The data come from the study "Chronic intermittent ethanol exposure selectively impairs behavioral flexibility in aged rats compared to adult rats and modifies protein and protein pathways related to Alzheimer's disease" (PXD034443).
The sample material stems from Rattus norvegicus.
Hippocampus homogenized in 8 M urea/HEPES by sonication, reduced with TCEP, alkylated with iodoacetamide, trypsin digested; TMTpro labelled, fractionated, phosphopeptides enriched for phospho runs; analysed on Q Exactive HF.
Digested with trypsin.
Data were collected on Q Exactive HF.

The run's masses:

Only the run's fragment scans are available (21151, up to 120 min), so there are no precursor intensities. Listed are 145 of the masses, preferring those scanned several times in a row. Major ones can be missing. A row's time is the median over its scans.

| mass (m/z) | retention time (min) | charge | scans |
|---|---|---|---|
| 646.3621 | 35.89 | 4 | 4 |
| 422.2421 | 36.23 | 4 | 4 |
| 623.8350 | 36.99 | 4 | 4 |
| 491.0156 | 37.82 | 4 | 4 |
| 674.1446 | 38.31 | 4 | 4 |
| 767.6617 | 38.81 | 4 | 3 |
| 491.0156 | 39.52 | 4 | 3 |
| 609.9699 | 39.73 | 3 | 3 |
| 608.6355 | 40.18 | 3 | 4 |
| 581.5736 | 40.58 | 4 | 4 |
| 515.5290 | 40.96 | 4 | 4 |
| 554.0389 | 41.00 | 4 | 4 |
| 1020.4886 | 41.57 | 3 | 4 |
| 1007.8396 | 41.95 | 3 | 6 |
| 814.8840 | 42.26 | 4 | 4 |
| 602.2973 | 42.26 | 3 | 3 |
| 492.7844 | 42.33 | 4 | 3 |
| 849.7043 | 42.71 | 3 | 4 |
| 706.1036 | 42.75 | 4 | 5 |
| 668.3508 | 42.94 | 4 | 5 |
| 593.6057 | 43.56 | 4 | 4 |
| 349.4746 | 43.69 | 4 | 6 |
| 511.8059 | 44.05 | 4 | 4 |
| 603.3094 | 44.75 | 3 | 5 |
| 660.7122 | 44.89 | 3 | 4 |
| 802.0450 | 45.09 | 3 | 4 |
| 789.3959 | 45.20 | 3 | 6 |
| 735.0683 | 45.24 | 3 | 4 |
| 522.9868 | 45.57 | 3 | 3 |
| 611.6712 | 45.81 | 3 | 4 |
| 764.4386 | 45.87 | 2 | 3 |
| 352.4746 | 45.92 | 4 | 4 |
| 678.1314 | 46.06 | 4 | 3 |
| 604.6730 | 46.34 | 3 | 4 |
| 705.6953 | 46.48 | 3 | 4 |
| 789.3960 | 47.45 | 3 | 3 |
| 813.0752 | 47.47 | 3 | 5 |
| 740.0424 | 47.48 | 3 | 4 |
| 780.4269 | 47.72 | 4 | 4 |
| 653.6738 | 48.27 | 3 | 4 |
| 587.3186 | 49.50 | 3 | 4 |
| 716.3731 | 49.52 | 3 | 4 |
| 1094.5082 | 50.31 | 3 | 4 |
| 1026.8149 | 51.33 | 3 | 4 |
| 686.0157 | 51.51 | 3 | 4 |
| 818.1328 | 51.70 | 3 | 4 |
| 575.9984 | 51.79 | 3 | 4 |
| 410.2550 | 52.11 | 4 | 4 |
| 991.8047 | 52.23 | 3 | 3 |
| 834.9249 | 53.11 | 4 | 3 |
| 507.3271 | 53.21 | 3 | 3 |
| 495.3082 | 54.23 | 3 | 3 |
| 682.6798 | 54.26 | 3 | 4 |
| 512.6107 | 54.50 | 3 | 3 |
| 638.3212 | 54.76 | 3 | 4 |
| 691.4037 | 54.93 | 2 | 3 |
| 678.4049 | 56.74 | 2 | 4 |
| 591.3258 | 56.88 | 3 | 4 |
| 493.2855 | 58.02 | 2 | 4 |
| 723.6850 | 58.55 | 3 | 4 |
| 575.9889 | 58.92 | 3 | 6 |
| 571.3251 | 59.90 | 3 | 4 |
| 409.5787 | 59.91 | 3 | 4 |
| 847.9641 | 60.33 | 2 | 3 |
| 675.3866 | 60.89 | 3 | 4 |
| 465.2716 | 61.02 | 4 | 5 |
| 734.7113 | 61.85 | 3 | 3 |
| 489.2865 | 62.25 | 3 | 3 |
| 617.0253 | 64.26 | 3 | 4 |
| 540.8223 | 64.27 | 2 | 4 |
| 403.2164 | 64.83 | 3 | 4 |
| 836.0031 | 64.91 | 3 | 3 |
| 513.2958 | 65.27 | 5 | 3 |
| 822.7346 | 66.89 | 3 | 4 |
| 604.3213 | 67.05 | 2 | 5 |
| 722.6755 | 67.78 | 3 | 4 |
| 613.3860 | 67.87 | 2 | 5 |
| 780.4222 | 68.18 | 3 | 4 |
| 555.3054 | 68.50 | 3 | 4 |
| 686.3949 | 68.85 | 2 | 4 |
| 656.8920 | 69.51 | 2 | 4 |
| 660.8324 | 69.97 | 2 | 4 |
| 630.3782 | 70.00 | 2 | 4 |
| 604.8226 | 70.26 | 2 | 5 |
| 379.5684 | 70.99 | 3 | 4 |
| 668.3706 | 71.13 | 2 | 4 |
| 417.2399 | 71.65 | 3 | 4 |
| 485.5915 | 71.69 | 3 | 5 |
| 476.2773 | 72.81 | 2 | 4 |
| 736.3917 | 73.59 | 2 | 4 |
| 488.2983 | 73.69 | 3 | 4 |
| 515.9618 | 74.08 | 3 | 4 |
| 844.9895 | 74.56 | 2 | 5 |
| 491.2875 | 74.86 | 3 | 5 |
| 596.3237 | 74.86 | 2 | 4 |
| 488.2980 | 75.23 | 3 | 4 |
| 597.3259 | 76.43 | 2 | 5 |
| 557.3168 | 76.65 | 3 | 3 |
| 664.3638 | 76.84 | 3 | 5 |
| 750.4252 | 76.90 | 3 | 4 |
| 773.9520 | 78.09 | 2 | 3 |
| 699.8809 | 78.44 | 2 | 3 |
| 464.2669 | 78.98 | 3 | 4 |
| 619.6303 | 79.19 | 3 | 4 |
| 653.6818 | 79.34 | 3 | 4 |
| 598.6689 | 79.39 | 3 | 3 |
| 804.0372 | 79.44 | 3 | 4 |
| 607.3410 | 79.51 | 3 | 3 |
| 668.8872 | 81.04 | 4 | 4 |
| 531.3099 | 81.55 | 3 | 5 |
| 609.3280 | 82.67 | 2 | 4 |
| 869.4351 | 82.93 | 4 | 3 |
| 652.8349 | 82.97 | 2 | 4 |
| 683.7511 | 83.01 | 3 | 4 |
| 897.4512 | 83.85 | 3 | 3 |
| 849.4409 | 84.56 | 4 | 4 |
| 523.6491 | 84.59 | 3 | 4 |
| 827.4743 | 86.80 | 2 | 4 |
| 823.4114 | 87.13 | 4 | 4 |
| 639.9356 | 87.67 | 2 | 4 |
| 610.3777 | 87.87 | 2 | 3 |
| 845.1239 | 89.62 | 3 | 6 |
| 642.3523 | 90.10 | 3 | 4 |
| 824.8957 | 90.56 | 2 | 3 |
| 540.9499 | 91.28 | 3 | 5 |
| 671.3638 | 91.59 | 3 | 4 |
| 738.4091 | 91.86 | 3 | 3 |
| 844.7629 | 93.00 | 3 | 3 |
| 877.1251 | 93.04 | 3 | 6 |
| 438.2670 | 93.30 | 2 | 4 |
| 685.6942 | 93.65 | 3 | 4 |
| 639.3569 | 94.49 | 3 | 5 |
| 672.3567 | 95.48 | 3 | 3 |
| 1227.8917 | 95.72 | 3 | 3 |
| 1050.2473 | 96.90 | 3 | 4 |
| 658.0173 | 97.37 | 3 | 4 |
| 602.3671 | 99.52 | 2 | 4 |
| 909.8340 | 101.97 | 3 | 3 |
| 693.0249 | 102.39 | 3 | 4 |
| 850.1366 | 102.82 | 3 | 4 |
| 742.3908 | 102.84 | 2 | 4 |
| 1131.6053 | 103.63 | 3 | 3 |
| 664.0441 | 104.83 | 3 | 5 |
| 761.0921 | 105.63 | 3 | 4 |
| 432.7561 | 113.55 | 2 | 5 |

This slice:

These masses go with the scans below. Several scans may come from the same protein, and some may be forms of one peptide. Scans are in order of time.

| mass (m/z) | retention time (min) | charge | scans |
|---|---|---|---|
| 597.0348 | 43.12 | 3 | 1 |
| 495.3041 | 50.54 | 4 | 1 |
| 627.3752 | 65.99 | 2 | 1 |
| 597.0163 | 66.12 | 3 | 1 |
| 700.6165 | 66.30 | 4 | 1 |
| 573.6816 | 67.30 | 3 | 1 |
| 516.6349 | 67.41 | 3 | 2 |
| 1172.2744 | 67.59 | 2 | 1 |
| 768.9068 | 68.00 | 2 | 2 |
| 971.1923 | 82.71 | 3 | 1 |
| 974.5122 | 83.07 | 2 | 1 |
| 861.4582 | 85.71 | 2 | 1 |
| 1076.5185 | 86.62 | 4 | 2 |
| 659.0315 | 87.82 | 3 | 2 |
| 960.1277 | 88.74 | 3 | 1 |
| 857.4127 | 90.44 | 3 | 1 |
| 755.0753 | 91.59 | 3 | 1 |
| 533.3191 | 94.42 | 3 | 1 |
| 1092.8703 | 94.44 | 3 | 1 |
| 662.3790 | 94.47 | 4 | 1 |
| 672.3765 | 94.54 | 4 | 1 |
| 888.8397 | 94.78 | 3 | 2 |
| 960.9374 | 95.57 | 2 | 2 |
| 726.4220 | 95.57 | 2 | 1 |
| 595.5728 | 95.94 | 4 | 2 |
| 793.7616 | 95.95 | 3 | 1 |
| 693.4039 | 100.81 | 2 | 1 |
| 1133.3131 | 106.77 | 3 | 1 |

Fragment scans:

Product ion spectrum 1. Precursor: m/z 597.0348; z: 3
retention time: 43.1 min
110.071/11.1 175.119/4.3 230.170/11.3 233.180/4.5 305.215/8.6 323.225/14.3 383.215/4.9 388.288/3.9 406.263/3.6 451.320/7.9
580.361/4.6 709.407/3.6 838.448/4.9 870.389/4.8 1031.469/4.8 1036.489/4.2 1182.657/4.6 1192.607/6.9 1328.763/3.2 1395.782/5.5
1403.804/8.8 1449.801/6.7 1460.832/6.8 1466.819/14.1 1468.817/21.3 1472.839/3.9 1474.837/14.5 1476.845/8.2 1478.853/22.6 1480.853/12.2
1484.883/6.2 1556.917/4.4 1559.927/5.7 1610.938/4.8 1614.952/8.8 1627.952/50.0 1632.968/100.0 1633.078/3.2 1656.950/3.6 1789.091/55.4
Ions assigned: 451.32 = y1 +K(tmtpro), 580.36 = y2 +E, 709.41 = y3 +E, 838.45 = y4 +E, 406.26 = b1 +(tmtpro)-T, 1789.09 = prec, 305.22 = intact tag
Top hit: (tmtpro)-TLK(tmtpro)EEEK(tmtpro) (confidence 90%)

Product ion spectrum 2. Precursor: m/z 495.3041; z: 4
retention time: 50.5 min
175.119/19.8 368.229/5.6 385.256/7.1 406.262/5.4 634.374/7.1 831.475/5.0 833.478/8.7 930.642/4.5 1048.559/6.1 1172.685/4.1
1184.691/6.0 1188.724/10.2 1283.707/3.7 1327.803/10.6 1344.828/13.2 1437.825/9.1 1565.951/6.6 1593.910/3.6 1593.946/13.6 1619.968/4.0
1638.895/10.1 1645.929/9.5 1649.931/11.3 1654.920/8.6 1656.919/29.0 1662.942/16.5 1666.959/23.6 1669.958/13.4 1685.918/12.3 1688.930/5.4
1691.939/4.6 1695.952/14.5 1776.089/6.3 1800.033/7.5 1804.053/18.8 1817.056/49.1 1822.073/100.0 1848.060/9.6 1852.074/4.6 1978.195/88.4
Ions assigned: 175.12 = y1 +R, 385.26 = y3 +PI, 930.64 = y5 +LK(tmtpro), 1188.72 = y7 +EE, 1344.83 = y8 +R, 406.26 = b1 +(tmtpro)-T, 634.37 = b3 +LD, 1048.56 = b6 +REE, 1593.95 = b8 +LK(tmtpro), 368.23 = y3-NH3, 1327.80 = y8-NH3, 1565.95 = a8, 1978.20 = prec
Top hit: (tmtpro)-TLDREELK(tmtpro)PIR (confidence 99%)

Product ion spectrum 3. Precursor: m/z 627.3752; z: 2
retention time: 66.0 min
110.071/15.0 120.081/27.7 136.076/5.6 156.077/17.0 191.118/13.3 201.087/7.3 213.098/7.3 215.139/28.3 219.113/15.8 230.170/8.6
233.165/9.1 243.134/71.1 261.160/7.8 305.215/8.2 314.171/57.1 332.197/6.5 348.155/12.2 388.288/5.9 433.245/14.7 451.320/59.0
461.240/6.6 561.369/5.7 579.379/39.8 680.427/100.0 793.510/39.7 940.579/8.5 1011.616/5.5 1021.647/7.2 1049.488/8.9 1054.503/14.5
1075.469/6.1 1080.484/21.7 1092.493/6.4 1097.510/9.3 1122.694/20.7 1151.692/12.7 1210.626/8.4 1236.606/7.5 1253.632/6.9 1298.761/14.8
Ions assigned: 451.32 = y1 +K(tmtpro), 579.38 = y2 +Q, 680.43 = y3 +T, 793.51 = y4 +L, 940.58 = y5 +F, 1011.62 = y6 +A, 243.13 = b2 +LE, 314.17 = b3 +A, 461.24 = b4 +F, 561.37 = y2-H2O, 215.14 = a2, 433.25 = a4, 191.12 = internal-AF-CO, 201.09 = internal-EA, 219.11 = internal-AF, 233.17 = internal-FL-CO, 261.16 = internal-FL, 332.20 = internal-AFL, 348.16 = internal-EAF, 120.08 = immonium F, 305.22 = intact tag
Top hit: LEAFLTQK(tmtpro) (confidence 99%)

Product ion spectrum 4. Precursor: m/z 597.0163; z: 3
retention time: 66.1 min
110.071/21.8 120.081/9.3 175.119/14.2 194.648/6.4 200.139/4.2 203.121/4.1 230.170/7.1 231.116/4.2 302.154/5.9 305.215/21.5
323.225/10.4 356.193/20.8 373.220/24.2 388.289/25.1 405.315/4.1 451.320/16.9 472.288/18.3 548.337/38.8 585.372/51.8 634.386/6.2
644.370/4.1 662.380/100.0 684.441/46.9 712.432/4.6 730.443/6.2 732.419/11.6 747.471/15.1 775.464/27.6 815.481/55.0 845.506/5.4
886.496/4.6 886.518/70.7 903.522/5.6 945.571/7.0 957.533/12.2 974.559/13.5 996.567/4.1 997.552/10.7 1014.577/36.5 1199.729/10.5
Ions assigned: 175.12 = y1 +R, 373.22 = y3 +PT, 472.29 = y4 +V, 585.37 = y5 +I, 684.44 = y6 +V, 815.48 = y7 +M, 886.52 = y8 +A, 1014.58 = y9 +Q, 548.34 = b2 +K(tmtpro)D, 662.38 = b3 +N, 775.46 = b4 +I, 903.52 = b5 +Q, 974.56 = b6 +A, 356.19 = y3-NH3, 996.57 = y9-H2O, 997.55 = y9-NH3, 644.37 = b3-H2O, 886.50 = b5-NH3, 957.53 = b6-NH3, 405.32 = a1, 634.39 = a3, 747.47 = a4, 203.12 = internal-MV-CO, 231.12 = internal-MV, 302.15 = internal-AMV, 305.22 = intact tag
Top hit: K(tmtpro)DNIQAMVIVPTR (confidence 95%)

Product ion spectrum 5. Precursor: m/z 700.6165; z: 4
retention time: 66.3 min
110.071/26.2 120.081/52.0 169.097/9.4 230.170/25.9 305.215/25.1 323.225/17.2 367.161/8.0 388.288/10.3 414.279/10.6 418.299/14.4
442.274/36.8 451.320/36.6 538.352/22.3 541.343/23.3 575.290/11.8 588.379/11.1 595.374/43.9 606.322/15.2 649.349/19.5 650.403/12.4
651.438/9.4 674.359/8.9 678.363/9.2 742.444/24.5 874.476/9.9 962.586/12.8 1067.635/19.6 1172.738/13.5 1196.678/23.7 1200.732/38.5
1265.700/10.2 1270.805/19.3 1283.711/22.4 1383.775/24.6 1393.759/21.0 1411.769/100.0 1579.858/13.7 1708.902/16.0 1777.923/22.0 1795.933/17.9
Ions assigned: 451.32 = y1 +K(tmtpro), 538.35 = y2 +S, 595.37 = y3 +G, 742.44 = y4 +F, 1067.64 = b4, 1196.68 = b5 +E, 1283.71 = b6 +S, 1411.77 = b7 +Q, 1579.86 = b9 +PA, 1708.90 = b10 +E, 1795.93 = b11 +S, 1265.70 = b6-H2O, 1393.76 = b7-H2O, 1777.92 = b11-H2O, 1383.78 = a7, 169.10 = internal-PA, 120.08 = immonium F, 305.22 = intact tag
Top hit: (tmtpro)-QSDK(tmtpro)ESQPAESMMFGSK(tmtpro) (confidence 99%)

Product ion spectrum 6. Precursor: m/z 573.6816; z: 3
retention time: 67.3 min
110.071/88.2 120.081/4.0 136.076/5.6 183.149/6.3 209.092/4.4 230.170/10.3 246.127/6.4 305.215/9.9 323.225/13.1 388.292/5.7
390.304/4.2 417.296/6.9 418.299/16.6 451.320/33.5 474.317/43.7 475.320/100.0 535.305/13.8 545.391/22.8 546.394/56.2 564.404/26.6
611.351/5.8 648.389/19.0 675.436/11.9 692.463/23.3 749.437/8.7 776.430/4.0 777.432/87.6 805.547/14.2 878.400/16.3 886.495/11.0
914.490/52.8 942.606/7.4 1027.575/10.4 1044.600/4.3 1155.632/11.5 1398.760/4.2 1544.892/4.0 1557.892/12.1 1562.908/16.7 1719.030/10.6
Ions assigned: 451.32 = y1 +K(tmtpro), 564.40 = y2 +L, 692.46 = y3 +Q, 805.55 = y4 +L, 942.61 = y5 +H, 535.31 = b2 +(tmtpro)-TE, 648.39 = b3 +L, 777.43 = b4 +E, 914.49 = b5 +H, 1027.58 = b6 +L, 1155.63 = b7 +Q, 546.39 = y2-H2O, 675.44 = y3-NH3, 749.44 = a4, 886.50 = a5, 1719.03 = prec, 110.07 = immonium H, 305.22 = intact tag
Top hit: (tmtpro)-TELEHLQLK(tmtpro) (confidence 99%)

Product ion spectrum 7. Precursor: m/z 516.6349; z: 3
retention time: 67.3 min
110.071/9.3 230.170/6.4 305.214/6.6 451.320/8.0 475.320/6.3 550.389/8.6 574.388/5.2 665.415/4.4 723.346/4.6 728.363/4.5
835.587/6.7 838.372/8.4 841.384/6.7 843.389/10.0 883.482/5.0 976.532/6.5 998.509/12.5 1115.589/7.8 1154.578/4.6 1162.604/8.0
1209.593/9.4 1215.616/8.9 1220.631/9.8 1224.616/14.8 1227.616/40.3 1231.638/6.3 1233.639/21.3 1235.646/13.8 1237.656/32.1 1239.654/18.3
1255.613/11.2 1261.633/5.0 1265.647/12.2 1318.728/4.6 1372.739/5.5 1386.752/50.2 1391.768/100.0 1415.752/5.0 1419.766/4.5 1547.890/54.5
Ions assigned: 451.32 = y1 +K(tmtpro), 550.39 = y2 +V, 665.42 = y3 +D, 475.32 = b2 +(tmtpro)-LG, 574.39 = b3 +V, 883.48 = b6 +TAD(na), 998.51 = b7 +D, 1547.89 = prec, 305.21 = intact tag
Top hit: (tmtpro)-LGVTADDVK(tmtpro) with a sodium ion in place of a proton (+21.982 Da); the site is not settled (confidence 40%)

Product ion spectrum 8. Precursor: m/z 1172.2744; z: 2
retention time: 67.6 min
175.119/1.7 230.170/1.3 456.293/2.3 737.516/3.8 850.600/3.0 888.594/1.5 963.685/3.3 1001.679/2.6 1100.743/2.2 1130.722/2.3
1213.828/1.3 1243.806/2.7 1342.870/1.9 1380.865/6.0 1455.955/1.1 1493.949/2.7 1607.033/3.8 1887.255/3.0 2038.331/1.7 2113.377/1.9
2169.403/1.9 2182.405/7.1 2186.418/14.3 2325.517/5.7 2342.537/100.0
Ions assigned: 175.12 = y1 +R, 456.29 = y4 +PAI, 888.59 = y5 +K(tmtpro), 1001.68 = y6 +I, 1130.72 = y7 +E, 1243.81 = y8 +L, 1380.87 = y9 +H, 1493.95 = y10 +I, 1607.03 = y11 +L, 737.52 = b1 +(tmtpro)-K(tmtpro), 850.60 = b2 +L, 963.69 = b3 +I, 1100.74 = b4 +H, 1213.83 = b5 +L, 1342.87 = b6 +E, 1455.96 = b7 +I, 2038.33 = b10-H2O
Top hit: (tmtpro)-K(tmtpro)LIHLEIK(tmtpro)PAIR (confidence 99%)

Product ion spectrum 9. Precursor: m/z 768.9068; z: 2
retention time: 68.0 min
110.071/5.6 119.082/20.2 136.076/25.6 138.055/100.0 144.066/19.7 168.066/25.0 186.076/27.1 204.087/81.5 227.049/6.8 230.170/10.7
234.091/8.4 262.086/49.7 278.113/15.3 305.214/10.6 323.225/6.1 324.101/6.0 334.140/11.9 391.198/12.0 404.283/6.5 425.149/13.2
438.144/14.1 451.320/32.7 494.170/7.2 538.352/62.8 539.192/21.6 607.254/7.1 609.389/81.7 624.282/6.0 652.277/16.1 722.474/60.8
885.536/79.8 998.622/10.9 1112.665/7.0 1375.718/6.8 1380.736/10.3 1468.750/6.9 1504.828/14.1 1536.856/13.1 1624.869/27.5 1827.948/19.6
Ions assigned: 451.32 = y1 +K(tmtpro), 538.35 = y2 +S, 609.39 = y3 +A, 722.47 = y4 +L, 885.54 = y5 +Y, 998.62 = y6 +I, 1112.67 = y7 +N, 262.09 = b2 +TC(cam), 425.15 = b3 +Y, 539.19 = b4 +N, 652.28 = b5 +I, 234.09 = a2, 624.28 = a5, 278.11 = internal-YN, 324.10 = internal-C(cam)Y, 391.20 = internal-YNI, 438.14 = internal-C(cam)YN, 136.08 = immonium Y, 305.21 = intact tag
Top hit: TC(cam)YNIYLASK(tmtpro) (confidence 99%)

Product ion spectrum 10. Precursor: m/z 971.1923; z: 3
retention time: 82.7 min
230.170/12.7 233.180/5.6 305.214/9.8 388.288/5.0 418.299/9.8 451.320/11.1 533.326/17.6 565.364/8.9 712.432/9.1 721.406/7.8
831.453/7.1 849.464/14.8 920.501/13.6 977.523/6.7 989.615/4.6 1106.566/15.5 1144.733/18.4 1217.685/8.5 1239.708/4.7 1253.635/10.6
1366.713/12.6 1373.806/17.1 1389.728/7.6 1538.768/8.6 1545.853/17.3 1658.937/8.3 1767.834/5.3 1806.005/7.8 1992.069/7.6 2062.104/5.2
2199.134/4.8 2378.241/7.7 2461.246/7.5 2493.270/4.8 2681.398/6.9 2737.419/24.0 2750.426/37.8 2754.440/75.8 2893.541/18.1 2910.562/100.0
Ions assigned: 451.32 = y1 +K(tmtpro), 565.36 = y2 +N, 712.43 = y3 +F, 1144.73 = y4 +K(tmtpro), 1373.81 = y6 +ND, 1545.85 = y8 +GD, 1658.94 = y9 +L, 1806.01 = y10 +F, 1992.07 = y12 +GE, 418.30 = b1 +(tmtpro)-L, 533.33 = b2 +D, 721.41 = b4 +ST, 849.46 = b5 +Q, 920.50 = b6 +A, 977.52 = b7 +G, 1106.57 = b8 +E, 1253.64 = b9 +F, 1366.71 = b10 +L, 1538.77 = b12 +GD, 1767.83 = b14 +ND, 2461.25 = b17 +K(tmtpro)FN, 831.45 = b5-H2O, 305.21 = intact tag
Top hit: (tmtpro)-LDSTQAGEFLGDNDK(tmtpro)FNK(tmtpro) (confidence 99%)

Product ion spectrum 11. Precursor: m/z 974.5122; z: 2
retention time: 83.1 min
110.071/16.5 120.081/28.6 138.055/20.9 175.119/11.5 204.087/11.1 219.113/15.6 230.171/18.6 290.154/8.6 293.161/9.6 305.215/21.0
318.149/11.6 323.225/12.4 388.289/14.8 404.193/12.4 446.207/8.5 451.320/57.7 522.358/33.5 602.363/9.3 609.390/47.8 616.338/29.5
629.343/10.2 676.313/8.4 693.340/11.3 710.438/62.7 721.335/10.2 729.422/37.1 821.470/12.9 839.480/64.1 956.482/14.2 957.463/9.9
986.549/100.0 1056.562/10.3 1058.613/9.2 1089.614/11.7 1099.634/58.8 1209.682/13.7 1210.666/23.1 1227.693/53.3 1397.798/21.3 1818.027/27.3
Ions assigned: 451.32 = y1 +K(tmtpro), 522.36 = y2 +A, 609.39 = y3 +S, 710.44 = y4 +T, 839.48 = y5 +E, 986.55 = y6 +F, 1099.63 = y7 +L, 1227.69 = y8 +Q, 1397.80 = y10 +GI, 219.11 = b2 +FA, 404.19 = b4 +GQ, 721.34 = b7 +M(ox)GI, 821.47 = y5-H2O, 1209.68 = y8-H2O, 1210.67 = y8-NH3, 693.34 = a7, 318.15 = internal-M(ox)GI, 446.21 = internal-QM(ox)GI, 120.08 = immonium F, 305.22 = intact tag
Top hit: FAGQM(ox)GIQLFETSAK(tmtpro) (confidence 99%)

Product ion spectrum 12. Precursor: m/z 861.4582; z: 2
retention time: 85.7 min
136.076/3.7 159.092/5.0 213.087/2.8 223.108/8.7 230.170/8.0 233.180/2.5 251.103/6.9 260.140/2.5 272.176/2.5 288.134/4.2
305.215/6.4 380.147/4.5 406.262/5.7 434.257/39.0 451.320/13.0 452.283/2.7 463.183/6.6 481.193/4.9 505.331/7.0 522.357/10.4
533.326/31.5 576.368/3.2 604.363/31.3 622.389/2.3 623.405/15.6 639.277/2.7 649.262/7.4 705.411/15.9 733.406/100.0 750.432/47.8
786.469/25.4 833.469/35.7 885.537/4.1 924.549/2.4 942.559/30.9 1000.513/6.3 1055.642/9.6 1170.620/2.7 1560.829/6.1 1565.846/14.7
Ions assigned: 451.32 = y1 +K(tmtpro), 522.36 = y2 +A, 623.41 = y3 +T, 786.47 = y4 +Y, 885.54 = y5 +V, 942.56 = y6 +G, 1055.64 = y7 +I, 251.10 = b2 +SY, 380.15 = b3 +E, 481.19 = b4 +T, 505.33 = y2-NH3, 924.55 = y6-H2O, 463.18 = b4-H2O, 649.26 = b5-H2O, 223.11 = a2, 136.08 = immonium Y, 159.09 = immonium W, 305.22 = intact tag
Top hit: SYETWIGVYTAK(tmtpro) (confidence 99%)

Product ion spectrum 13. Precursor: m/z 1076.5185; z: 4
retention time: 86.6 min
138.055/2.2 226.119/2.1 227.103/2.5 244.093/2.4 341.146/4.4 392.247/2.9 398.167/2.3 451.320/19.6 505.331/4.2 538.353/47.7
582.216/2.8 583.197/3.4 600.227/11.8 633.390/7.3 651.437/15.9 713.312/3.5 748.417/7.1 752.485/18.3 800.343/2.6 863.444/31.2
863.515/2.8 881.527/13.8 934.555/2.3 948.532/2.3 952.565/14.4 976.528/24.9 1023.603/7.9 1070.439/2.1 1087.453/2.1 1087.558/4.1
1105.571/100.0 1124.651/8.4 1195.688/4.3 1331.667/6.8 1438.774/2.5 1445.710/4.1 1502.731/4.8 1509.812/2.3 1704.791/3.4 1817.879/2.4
Ions assigned: 451.32 = y1 +K(tmtpro), 538.35 = y2 +S, 651.44 = y3 +L, 752.49 = y4 +T, 881.53 = y5 +E, 952.57 = y6 +A, 1023.60 = y7 +A, 1124.65 = y8 +T, 1195.69 = y9 +A, 1438.77 = y11 +DQ, 1509.81 = y12 +A, 392.25 = b1 +(tmtpro)-S, 505.33 = b2 +L, 633.39 = b3 +Q, 748.42 = b4 +D, 863.44 = b5 +D, 976.53 = b6 +I, 1105.57 = b7 +E, 1331.67 = b9 +PE, 1445.71 = b10 +N, 1502.73 = b11 +G, 1704.79 = b13 +SD, 1817.88 = b14 +I, 863.52 = y5-H2O, 934.56 = y6-H2O, 1087.56 = b7-H2O, 948.53 = a6, 227.10 = internal-EP, 244.09 = internal-QD, 341.15 = internal-PEN, 398.17 = internal-PENG, 600.23 = internal-PENGSD
Top hit: (tmtpro)-SLQDDIEPENGSDISSAENEQTEADQATAAETLSK(tmtpro) at M+1 (confidence 98%)

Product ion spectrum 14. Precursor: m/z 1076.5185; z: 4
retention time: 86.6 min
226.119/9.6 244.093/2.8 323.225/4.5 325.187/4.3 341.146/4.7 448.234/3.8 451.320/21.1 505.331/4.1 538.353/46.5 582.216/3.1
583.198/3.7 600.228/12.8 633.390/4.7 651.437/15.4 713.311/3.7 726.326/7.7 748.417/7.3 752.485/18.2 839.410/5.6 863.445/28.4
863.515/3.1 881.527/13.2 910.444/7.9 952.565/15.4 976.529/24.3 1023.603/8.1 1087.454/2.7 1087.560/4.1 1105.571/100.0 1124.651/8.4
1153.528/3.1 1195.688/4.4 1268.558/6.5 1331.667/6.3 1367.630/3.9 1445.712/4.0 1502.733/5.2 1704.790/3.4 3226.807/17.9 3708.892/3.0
Ions assigned: 451.32 = y1 +K(tmtpro), 538.35 = y2 +S, 651.44 = y3 +L, 752.49 = y4 +T, 881.53 = y5 +E, 952.57 = y6 +A, 1023.60 = y7 +A, 1124.65 = y8 +T, 1195.69 = y9 +A, 505.33 = b2 +(tmtpro)-SL, 633.39 = b3 +Q, 748.42 = b4 +D, 863.45 = b5 +D, 976.53 = b6 +I, 1105.57 = b7 +E, 1331.67 = b9 +PE, 1445.71 = b10 +N, 1502.73 = b11 +G, 1704.79 = b13 +SD, 863.52 = y5-H2O, 1087.56 = b7-H2O, 244.09 = internal-QD, 341.15 = internal-PEN, 600.23 = internal-PENGSD
Top hit: (tmtpro)-SLQDDIEPENGSDISSAENEQTEADQATAAETLSK(tmtpro) at M+1 (confidence 98%)

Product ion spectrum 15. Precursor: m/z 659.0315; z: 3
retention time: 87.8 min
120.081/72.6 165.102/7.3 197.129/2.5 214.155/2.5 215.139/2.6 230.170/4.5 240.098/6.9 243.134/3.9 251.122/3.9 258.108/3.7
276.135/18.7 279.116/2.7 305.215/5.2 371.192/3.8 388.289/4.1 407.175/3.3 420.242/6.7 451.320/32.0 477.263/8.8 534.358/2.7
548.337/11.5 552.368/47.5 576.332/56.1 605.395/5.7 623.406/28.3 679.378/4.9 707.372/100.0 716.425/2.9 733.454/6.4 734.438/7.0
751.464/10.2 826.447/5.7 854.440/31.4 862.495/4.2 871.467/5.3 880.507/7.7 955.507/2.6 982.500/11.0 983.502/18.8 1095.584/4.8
Ions assigned: 451.32 = y1 +K(tmtpro), 552.37 = y2 +T, 623.41 = y3 +A, 751.46 = y4 +Q, 880.51 = y5 +E, 420.24 = b1 +(tmtpro)-D, 477.26 = b2 +G, 576.33 = b3 +V, 707.37 = b4 +M, 854.44 = b5 +F, 982.50 = b6 +Q, 1095.58 = b7 +I, 534.36 = y2-H2O, 605.40 = y3-H2O, 733.45 = y4-H2O, 734.44 = y4-NH3, 862.50 = y5-H2O, 548.34 = a3, 679.38 = a4, 826.45 = a5, 215.14 = internal-IE-CO, 240.10 = internal-EQ-H2O, 243.13 = internal-IE, 251.12 = internal-MF-CO, 258.11 = internal-EQ, 276.14 = internal-FQ, 279.12 = internal-MF, 371.19 = internal-QIE, 407.18 = internal-MFQ, 120.08 = immonium F, 305.22 = intact tag
Top hit: (tmtpro)-DGVMFQIEQATK(tmtpro) (confidence 99%)

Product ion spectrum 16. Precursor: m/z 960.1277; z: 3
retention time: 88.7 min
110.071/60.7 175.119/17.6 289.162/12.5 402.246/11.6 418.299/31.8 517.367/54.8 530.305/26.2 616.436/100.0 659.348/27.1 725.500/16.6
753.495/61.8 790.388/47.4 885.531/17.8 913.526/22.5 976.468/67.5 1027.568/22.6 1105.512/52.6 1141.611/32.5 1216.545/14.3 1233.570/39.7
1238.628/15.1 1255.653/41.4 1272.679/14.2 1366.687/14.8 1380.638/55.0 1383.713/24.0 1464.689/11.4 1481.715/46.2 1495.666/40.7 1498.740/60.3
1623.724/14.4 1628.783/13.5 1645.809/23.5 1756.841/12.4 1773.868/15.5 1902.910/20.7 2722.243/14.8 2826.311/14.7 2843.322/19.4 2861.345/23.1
Ions assigned: 175.12 = y1 +R, 289.16 = y2 +N, 402.25 = y3 +L, 530.31 = y4 +Q, 659.35 = y5 +E, 790.39 = y6 +M, 976.47 = y7 +W, 1105.51 = y8 +E, 1233.57 = y9 +Q, 1380.64 = y10 +F, 1495.67 = y11 +D, 1623.72 = y12 +Q, 418.30 = b1 +(tmtpro)-I, 517.37 = b2 +V, 616.44 = b3 +V, 753.50 = b4 +H, 913.53 = b5 +C(cam), 1027.57 = b6 +N, 1141.61 = b7 +N, 1255.65 = b8 +N, 1383.71 = b9 +Q, 1498.74 = b10 +D, 1645.81 = b11 +F, 1773.87 = b12 +Q, 1902.91 = b13 +E, 1216.55 = y9-NH3, 1238.63 = b8-NH3, 1366.69 = b9-NH3, 1481.72 = b10-NH3, 1628.78 = b11-NH3, 1756.84 = b12-NH3, 725.50 = a4, 885.53 = a5, 110.07 = immonium H
Top hit: (tmtpro)-IVVHC(cam)NNNQDFQEWMEQLNR (confidence 99%)

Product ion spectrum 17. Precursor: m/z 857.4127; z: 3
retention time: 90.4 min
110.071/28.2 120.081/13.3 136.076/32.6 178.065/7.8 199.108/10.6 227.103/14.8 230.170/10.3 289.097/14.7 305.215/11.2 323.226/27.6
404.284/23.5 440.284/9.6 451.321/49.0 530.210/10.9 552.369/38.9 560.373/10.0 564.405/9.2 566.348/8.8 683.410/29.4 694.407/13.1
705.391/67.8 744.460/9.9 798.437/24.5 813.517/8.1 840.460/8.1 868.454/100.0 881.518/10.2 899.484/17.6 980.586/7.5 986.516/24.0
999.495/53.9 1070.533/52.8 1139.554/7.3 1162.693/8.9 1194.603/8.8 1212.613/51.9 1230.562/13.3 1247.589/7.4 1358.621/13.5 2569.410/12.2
Ions assigned: 451.32 = y1 +K(tmtpro), 552.37 = y2 +T, 683.41 = y3 +M, 798.44 = y4 +D, 899.48 = y5 +T, 986.52 = y6 +S, 1212.61 = y8 +PE, 404.28 = b1 +(tmtpro)-V, 705.39 = b3 +WD, 868.45 = b4 +Y, 999.50 = b5 +M, 1070.53 = b6 +A, 1230.56 = b7 +C(cam), 1358.62 = b8 +Q, 1194.60 = y8-H2O, 840.46 = a4, 199.11 = internal-PE-CO, 227.10 = internal-PE, 289.10 = internal-C(cam)Q, 530.21 = internal-PESTD, 136.08 = immonium Y, 305.22 = intact tag
Top hit: (tmtpro)-VWDYMAC(cam)QPESTDMTK(tmtpro) (confidence 99%)

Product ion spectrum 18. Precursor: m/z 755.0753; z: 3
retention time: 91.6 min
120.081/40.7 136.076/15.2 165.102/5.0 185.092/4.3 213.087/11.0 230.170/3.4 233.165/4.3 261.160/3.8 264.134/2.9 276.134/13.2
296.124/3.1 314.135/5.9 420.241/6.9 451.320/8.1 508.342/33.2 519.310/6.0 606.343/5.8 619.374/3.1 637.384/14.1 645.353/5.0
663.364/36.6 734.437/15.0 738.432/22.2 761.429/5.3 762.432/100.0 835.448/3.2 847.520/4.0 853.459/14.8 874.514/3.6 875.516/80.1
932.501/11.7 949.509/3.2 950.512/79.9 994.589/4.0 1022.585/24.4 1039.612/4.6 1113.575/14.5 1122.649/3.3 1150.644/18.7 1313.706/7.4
Ions assigned: 451.32 = y1 +K(tmtpro), 508.34 = y2 +G, 637.38 = y3 +E, 738.43 = y4 +T, 853.46 = y5 +D, 950.51 = y6 +P, 1113.58 = y7 +Y, 420.24 = b1 +(tmtpro)-D, 519.31 = b2 +V, 606.34 = b3 +S, 663.36 = b4 +G, 762.43 = b5 +V, 875.52 = b6 +L, 1022.59 = b7 +F, 1150.64 = b8 +Q, 1313.71 = b9 +Y, 619.37 = y3-H2O, 835.45 = y5-H2O, 932.50 = y6-H2O, 645.35 = b4-H2O, 734.44 = a5, 847.52 = a6, 994.59 = a7, 1122.65 = a8, 185.09 = internal-PD-CO, 213.09 = internal-PD, 233.17 = internal-LF-CO, 261.16 = internal-LF, 276.13 = internal-FQ, 296.12 = internal-PDT-H2O, 314.14 = internal-PDT, 120.08 = immonium F, 136.08 = immonium Y
Top hit: (tmtpro)-DVSGVLFQYPDTEGK(tmtpro) (confidence 99%)

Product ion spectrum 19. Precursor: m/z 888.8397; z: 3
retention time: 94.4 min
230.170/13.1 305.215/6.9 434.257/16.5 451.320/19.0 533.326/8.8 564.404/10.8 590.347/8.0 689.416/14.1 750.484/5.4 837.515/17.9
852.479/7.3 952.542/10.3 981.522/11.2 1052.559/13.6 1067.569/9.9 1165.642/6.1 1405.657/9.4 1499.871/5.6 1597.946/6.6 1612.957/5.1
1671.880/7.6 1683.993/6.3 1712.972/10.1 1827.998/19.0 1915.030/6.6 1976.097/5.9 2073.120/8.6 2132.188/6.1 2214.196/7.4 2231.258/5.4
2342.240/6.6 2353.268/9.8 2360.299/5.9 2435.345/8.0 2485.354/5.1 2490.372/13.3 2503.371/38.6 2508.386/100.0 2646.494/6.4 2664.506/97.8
Ions assigned: 451.32 = y1 +K(tmtpro), 564.40 = y2 +L, 750.48 = y3 +W, 837.52 = y4 +S, 952.54 = y5 +D, 1067.57 = y6 +D, 1499.87 = y7 +K(tmtpro), 1612.96 = y8 +L, 1683.99 = y9 +A, 1976.10 = y11 +YE, 2132.19 = y13 +GV, 2231.26 = y14 +V, 434.26 = b1 +(tmtpro)-E, 533.33 = b2 +V, 590.35 = b3 +G, 689.42 = b4 +V, 852.48 = b5 +Y, 981.52 = b6 +E, 1052.56 = b7 +A, 1165.64 = b8 +L, 1597.95 = b9 +K(tmtpro), 1712.97 = b10 +D, 1828.00 = b11 +D, 1915.03 = b12 +S, 2214.20 = b14 +WL, 2664.51 = prec, 305.22 = intact tag
Top hit: (tmtpro)-EVGVYEALK(tmtpro)DDSWLK(tmtpro) (confidence 99%)

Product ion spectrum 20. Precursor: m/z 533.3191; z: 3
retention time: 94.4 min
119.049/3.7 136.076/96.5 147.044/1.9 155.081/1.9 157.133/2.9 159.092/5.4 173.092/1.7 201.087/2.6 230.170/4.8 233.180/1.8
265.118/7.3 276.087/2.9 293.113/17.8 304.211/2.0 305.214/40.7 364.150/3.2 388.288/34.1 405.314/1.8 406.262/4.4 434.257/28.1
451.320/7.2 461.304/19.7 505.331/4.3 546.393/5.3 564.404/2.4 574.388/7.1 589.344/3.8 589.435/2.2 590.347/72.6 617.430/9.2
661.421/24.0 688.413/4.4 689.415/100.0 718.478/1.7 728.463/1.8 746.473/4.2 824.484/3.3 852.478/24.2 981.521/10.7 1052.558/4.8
Ions assigned: nothing assigned
Top hit: not identified

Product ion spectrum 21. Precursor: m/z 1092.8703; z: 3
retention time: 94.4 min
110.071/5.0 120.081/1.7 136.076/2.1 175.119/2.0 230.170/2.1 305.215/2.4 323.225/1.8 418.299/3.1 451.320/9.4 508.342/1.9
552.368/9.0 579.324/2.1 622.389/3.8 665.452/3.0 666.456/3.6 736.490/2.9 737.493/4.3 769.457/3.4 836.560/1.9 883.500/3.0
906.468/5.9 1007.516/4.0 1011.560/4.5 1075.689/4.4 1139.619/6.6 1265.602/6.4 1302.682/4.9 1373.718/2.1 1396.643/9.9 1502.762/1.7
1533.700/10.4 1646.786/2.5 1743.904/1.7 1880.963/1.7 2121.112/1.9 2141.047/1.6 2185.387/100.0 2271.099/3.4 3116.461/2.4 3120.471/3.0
Ions assigned: 175.12 = y1 +R, 579.32 = y4 +YLQ, 906.47 = y7 +PTE, 1007.52 = y8 +T, 1265.60 = y10 +EE, 1396.64 = y11 +M, 1533.70 = y12 +H, 1646.79 = y13 +L, 418.30 = b1 +(tmtpro)-I, 622.39 = b3 +GF, 769.46 = b4 +F, 883.50 = b5 +N, 1011.56 = b6 +Q, 1139.62 = b7 +Q, 1302.68 = b8 +Y, 1373.72 = b9 +A, 1502.76 = b10 +E, 1743.90 = b12 +QL, 1880.96 = b13 +H, 2141.05 = b15 +ME, 110.07 = immonium H, 120.08 = immonium F, 136.08 = immonium Y, 305.22 = intact tag
Top hit: (tmtpro)-IGFFNQQYAEQLHMEETPTEYLQR (confidence 99%)

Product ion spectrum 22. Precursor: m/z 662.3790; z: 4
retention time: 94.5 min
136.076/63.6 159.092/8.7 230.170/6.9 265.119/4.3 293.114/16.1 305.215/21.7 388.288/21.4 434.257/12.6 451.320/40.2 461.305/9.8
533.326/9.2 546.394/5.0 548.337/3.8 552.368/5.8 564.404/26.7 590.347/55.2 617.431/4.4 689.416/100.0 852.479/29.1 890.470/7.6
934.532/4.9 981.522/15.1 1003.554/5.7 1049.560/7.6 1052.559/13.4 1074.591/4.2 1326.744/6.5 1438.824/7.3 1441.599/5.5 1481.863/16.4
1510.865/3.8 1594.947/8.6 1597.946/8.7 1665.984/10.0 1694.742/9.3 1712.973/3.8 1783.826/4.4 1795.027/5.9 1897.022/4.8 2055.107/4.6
Ions assigned: 451.32 = y1 +K(tmtpro), 564.40 = y2 +L, 934.53 = y5 +DS(-h2o)W, 1049.56 = y6 +D, 1481.86 = y7 +K(tmtpro), 1594.95 = y8 +L, 1665.98 = y9 +A, 1795.03 = y10 +E, 434.26 = b1 +(tmtpro)-E, 533.33 = b2 +V, 590.35 = b3 +G, 689.42 = b4 +V, 852.48 = b5 +Y, 981.52 = b6 +E, 1052.56 = b7 +A, 1597.95 = b9 +LK(tmtpro), 1712.97 = b10 +D, 1897.02 = b12 +DS(-h2o), 546.39 = y2-H2O, 265.12 = internal-YE-CO, 293.11 = internal-YE, 548.34 = internal-K(tmtpro)D, 617.43 = internal-ALK(tmtpro), 136.08 = immonium Y, 159.09 = immonium W, 305.22 = intact tag
Top hit: (tmtpro)-EVGVYEALK(tmtpro)DDS(-h2o)WLK(tmtpro) (confidence 50%); (tmtpro)-EVGVYEALK(tmtpro)DD(-h2o)SWLK(tmtpro) (confidence 35%); (tmtpro)-EVGVYEALK(tmtpro)D(-h2o)DSWLK(tmtpro) (confidence 5%)
The doubt is over which residue is modified.

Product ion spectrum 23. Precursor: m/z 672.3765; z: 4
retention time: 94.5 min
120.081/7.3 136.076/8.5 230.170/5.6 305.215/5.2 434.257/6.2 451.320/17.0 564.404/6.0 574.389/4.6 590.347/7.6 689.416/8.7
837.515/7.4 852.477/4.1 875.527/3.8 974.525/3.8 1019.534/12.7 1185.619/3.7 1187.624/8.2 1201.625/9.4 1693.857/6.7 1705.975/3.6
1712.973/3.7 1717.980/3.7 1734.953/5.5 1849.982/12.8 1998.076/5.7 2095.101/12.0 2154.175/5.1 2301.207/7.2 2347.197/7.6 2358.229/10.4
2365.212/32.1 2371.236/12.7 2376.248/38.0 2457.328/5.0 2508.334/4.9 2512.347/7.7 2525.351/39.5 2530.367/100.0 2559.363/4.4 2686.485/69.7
Against scan 19, the neutral mass is about 21.98 Da heavier. The peaks in common include that scan's b1, b3, b4, b5, y1, y2 and y4. Moved by the same mass: scan 19's b10 to 1734.95, b11 to 1849.98, y9 to 1705.98, y11 to 1998.08, y13 to 2154.18.
Ions assigned: 451.32 = y1 +K(tmtpro), 564.40 = y2 +L, 837.52 = y4 +SW, 1705.98 = y9, 1998.08 = y11 +YE, 2154.18 = y13 +GV, 434.26 = b1 +(tmtpro)-E, 590.35 = b3 +VG, 689.42 = b4 +V, 852.48 = b5 +Y, 1734.95 = b10, 1849.98 = b11 +D, 2686.49 = prec, 136.08 = immonium Y, 305.22 = intact tag
Top hit: (tmtpro)-EVGVYEALK(tmtpro)DDSWLK(tmtpro) + a sodium ion in place of a proton (+21.982 Da) (site open) (confidence 90%)

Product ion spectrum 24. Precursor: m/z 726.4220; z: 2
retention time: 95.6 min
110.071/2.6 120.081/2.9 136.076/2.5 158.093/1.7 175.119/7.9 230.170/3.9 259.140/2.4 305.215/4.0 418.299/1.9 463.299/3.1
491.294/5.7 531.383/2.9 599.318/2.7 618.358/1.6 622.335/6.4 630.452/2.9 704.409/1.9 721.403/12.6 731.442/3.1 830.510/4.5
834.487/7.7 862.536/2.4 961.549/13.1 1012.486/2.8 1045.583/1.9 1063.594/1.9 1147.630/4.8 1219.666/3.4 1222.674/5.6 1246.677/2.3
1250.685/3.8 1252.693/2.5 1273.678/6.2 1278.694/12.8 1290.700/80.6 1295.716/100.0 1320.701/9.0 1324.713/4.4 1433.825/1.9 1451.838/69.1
Ions assigned: 175.12 = y1 +R, 618.36 = y5, 731.44 = y6 +I, 830.51 = y7 +V, 961.55 = y8 +M, 491.29 = b1 +(tmtpro)-W, 622.34 = b2 +M, 721.40 = b3 +V, 834.49 = b4 +I, 1063.59 = b6 +QT, 158.09 = y1-NH3, 259.14 = y2-NH3, 1045.58 = b6-H2O, 463.30 = a1, 1451.84 = prec, 305.22 = intact tag
Top hit: (tmtpro)-WMVIQTLTR (confidence 99%)

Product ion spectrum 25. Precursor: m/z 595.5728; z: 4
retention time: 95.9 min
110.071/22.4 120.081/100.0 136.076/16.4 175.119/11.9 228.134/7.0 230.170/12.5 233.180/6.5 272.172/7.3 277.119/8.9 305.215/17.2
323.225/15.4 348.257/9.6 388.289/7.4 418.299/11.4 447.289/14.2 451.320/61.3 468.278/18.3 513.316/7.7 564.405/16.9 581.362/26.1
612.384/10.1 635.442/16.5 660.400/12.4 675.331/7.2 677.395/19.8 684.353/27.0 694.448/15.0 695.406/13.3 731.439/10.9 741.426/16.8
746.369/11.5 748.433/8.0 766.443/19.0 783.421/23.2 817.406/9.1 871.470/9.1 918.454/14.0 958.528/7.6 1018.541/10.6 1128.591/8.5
Ions assigned: 175.12 = y1 +R, 675.33 = y5, 746.37 = y6 +A, 817.41 = y7 +A, 918.45 = y8 +T, 1128.59 = y10 +PL, 468.28 = b1 +(tmtpro)-Y, 581.36 = b2 +L, 694.45 = b3 +L, 136.08 = immonium Y, 305.22 = intact tag
Top hit: (tmtpro)-YLLSQSSPAPLTAAEEELR (confidence 99%)
Apparently also in the isolation window: (tmtpro)-AAFTAFEEVQLPR, charge 3, m/z 595.00; its peaks: 272.17 = y2, 447.29 = b2, 513.32 = y4, 612.38 = y5, 695.41 = b4, 741.43 = y6, 766.44 = b5

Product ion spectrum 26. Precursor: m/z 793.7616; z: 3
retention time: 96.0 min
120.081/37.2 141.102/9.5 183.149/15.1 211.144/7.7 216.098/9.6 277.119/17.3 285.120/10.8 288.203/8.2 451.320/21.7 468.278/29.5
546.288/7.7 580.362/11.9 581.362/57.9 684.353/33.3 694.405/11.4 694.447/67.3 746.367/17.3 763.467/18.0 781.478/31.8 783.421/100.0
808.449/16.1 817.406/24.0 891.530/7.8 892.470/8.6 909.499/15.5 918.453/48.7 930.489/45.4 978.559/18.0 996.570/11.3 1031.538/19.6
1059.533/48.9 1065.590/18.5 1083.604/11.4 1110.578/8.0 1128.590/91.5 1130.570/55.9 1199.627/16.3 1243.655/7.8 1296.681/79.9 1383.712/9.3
Same neutral mass as scan 25, at another charge and at about the same time. Shared peaks include scan 25's b1, b2, b3, y6, y7, y8 and y10.
Ions assigned: 288.20 = y2 +LR, 546.29 = y4 +EE, 746.37 = y6 +AE, 817.41 = y7 +A, 918.45 = y8 +T, 1031.54 = y9 +L, 1128.59 = y10 +P, 1199.63 = y11 +A, 1296.68 = y12 +P, 1383.71 = y13 +S, 468.28 = b1 +(tmtpro)-Y, 581.36 = b2 +L, 694.45 = b3 +L, 781.48 = b4 +S, 996.57 = b6 +QS, 1083.60 = b7 +S, 1110.58 = y10-H2O, 763.47 = b4-H2O, 891.53 = b5-H2O, 978.56 = b6-H2O, 1065.59 = b7-H2O, 183.15 = internal-PL-CO, 211.14 = internal-PL, 216.10 = internal-SQ
Top hit: (tmtpro)-YLLSQSSPAPLTAAEEELR (confidence 99%)

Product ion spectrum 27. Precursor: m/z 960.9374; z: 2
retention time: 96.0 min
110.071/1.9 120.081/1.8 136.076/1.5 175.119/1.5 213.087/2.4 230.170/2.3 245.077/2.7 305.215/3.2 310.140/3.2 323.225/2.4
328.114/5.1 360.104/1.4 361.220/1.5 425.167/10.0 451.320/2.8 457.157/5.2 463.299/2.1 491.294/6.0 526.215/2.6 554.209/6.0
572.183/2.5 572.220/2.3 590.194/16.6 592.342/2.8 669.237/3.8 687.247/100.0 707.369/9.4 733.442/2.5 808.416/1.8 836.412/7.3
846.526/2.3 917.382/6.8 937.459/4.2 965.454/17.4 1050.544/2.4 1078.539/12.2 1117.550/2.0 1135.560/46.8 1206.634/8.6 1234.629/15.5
Ions assigned: 590.19 = y5, 687.25 = y6 +P, 491.29 = b1 +(tmtpro)-W, 592.34 = b2 +T, 707.37 = b3 +D, 836.41 = b4 +E, 965.45 = b5 +E, 1078.54 = b6 +L, 1135.56 = b7 +G, 1234.63 = b8 +V, 245.08 = y2-H2O, 360.10 = y3-H2O, 572.18 = y5-H2O, 669.24 = y6-H2O, 1117.55 = b7-H2O, 463.30 = a1, 808.42 = a4, 937.46 = a5, 1050.54 = a6, 1206.63 = a8, 213.09 = internal-PD, 310.14 = internal-PPD, 328.11 = internal-PDD, 425.17 = internal-PPDD, 457.16 = internal-PDDE, 554.21 = internal-PPDDE, 305.22 = intact tag
Top hit: (tmtpro)-WTDEELGVPPDDED (confidence 99%)

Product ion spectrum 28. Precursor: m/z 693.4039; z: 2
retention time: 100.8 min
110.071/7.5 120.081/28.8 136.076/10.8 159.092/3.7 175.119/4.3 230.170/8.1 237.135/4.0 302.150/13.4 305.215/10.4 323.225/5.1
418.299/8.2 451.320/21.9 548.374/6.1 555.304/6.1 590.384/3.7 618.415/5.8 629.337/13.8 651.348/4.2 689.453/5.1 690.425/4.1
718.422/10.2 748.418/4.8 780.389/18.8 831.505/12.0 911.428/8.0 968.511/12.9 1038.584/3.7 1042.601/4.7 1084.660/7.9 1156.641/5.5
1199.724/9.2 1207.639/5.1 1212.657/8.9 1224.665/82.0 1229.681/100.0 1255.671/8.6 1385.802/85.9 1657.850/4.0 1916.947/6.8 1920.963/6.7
Ions assigned: 302.15 = y2 +PW, 555.30 = y4 +PR, 968.51 = y8, 418.30 = b1 +(tmtpro)-L, 718.42 = b4 +GGW, 831.51 = b5 +L, 1084.66 = b7 +PR, 690.43 = a4, 1385.80 = prec, 159.09 = immonium W, 305.22 = intact tag
Top hit: (tmtpro)-LGGWLPRPW (confidence 60%)

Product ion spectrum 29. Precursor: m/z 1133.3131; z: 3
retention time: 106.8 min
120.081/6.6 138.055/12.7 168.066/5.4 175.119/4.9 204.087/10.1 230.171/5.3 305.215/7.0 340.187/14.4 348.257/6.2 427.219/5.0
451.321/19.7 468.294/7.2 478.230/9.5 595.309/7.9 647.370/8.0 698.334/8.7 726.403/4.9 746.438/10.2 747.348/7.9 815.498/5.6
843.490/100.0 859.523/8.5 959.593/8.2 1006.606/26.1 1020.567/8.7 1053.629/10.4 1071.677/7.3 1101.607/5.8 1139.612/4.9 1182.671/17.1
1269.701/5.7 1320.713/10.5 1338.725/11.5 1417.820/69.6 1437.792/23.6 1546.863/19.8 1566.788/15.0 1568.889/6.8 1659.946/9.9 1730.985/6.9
Ions assigned: 175.12 = y1 +R, 468.29 = y4 +PPV, 1006.61 = y10, 1417.82 = y15, 1546.86 = y16 +E, 1659.95 = y17 +I, 1730.99 = y18 +A, 647.37 = b4, 843.49 = b6 +PV, 1053.63 = b8 +PL, 1182.67 = b9 +E, 1269.70 = b10 +S, 1568.89 = b13 +SVL, 1338.73 = b11-H2O, 1437.79 = b12-H2O, 815.50 = a6, 340.19 = internal-PLE, 427.22 = internal-PLES, 305.22 = intact tag
Top hit: (tmtpro)-VEGGPVPLESSVLVAIEPAGSVPALGVTPPVR (confidence 90%)

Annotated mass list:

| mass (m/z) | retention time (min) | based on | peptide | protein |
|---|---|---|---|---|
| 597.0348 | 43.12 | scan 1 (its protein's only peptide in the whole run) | (tmtpro)-TLK(tmtpro)EEEK(tmtpro) | Tnip1 (rests on one peptide) |
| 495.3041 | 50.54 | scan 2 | (tmtpro)-TLDREELK(tmtpro)PIR | Cpt1a |
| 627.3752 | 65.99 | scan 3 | LEAFLTQK(tmtpro) | Map2k1 (or a close relative) |
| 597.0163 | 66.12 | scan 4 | K(tmtpro)DNIQAMVIVPTR | Ddx6 |
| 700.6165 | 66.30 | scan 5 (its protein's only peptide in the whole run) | (tmtpro)-QSDK(tmtpro)ESQPAESMMFGSK(tmtpro) | Spata33 (rests on one peptide) |
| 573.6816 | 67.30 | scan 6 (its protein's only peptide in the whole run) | (tmtpro)-TELEHLQLK(tmtpro) | Bbs7 (rests on one peptide) |
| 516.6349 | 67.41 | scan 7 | (tmtpro)-LGVTADDVK(tmtpro) with a sodium ion in place of a proton (+21.982 Da); the site is not settled (only a guess) | Mdh1, if the peptide is right |
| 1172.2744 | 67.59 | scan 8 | (tmtpro)-K(tmtpro)LIHLEIK(tmtpro)PAIR | Map2k1 |
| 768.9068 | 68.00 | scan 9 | TC(cam)YNIYLASK(tmtpro) | Arfgef1 (or a close relative) |
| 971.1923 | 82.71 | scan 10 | (tmtpro)-LDSTQAGEFLGDNDK(tmtpro)FNK(tmtpro) | Arfgef1 |
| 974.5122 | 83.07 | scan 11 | FAGQM(ox)GIQLFETSAK(tmtpro) | Rab35 |
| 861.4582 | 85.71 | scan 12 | SYETWIGVYTAK(tmtpro) | Epdr1 |
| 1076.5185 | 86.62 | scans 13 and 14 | (tmtpro)-SLQDDIEPENGSDISSAENEQTEADQATAAETLSK(tmtpro) at M+1 | Arfgef1 |
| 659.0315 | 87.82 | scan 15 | (tmtpro)-DGVMFQIEQATK(tmtpro) | Epdr1 |
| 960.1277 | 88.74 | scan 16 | (tmtpro)-IVVHC(cam)NNNQDFQEWMEQLNR | Arhgef6 |
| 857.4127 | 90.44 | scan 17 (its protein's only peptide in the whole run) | (tmtpro)-VWDYMAC(cam)QPESTDMTK(tmtpro) | Ntng1 (rests on one peptide) |
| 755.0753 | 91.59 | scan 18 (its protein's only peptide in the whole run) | (tmtpro)-DVSGVLFQYPDTEGK(tmtpro) | Gldc (rests on one peptide) |
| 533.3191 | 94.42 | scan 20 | unknown | - |
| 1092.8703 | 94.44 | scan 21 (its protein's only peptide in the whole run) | (tmtpro)-IGFFNQQYAEQLHMEETPTEYLQR | Abcf1 (rests on one peptide) |
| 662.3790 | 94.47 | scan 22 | (tmtpro)-EVGVYEALK(tmtpro)DDS(-h2o)WLK(tmtpro) (site uncertain) | Mdh1 |
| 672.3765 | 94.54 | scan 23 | (tmtpro)-EVGVYEALK(tmtpro)DDSWLK(tmtpro), carrying a sodium ion in place of a proton (+21.982 Da) at an undetermined site | Mdh1 |
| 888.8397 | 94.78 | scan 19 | (tmtpro)-EVGVYEALK(tmtpro)DDSWLK(tmtpro) | Mdh1 |
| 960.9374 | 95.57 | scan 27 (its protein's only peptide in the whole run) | (tmtpro)-WTDEELGVPPDDED | Ndufb2 (rests on one peptide) |
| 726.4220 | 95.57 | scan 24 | (tmtpro)-WMVIQTLTR | Arfgef1 (or a close relative) |
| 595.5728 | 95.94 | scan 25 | (tmtpro)-YLLSQSSPAPLTAAEEELR | Twf1 |
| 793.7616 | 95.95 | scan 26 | (tmtpro)-YLLSQSSPAPLTAAEEELR | Twf1 |
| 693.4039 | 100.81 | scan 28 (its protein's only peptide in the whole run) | (tmtpro)-LGGWLPRPW (uncertain) | G4, if the peptide is right (rests on one peptide) |
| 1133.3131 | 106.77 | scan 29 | (tmtpro)-VEGGPVPLESSVLVAIEPAGSVPALGVTPPVR | Hspg2 |

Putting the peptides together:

- Scans 3 and 8: 2 peptides of Dual specificity mitogen-activated protein kinase kinase 1 (Map2k1, Q01986). These scans cover residues 50-57 and 97-108 of its 393 residues. 1 of the peptides could also come from a close relative.
- Scans 9, 10, 13, 14 and 24: 4 peptides of Brefeldin A-inhibited guanine nucleotide-exchange protein 1 (Arfgef1, D4A631). These scans cover residues 177-186, 275-309, 543-551 and 740-757 of its 1846 residues. 2 of the peptides could also come from a close relative.
- Scans 12 and 15: 2 peptides of Mammalian ependymin-related protein 1 (Epdr1, Q5XII0). These scans cover residues 100-111 and 159-170 of its 224 residues.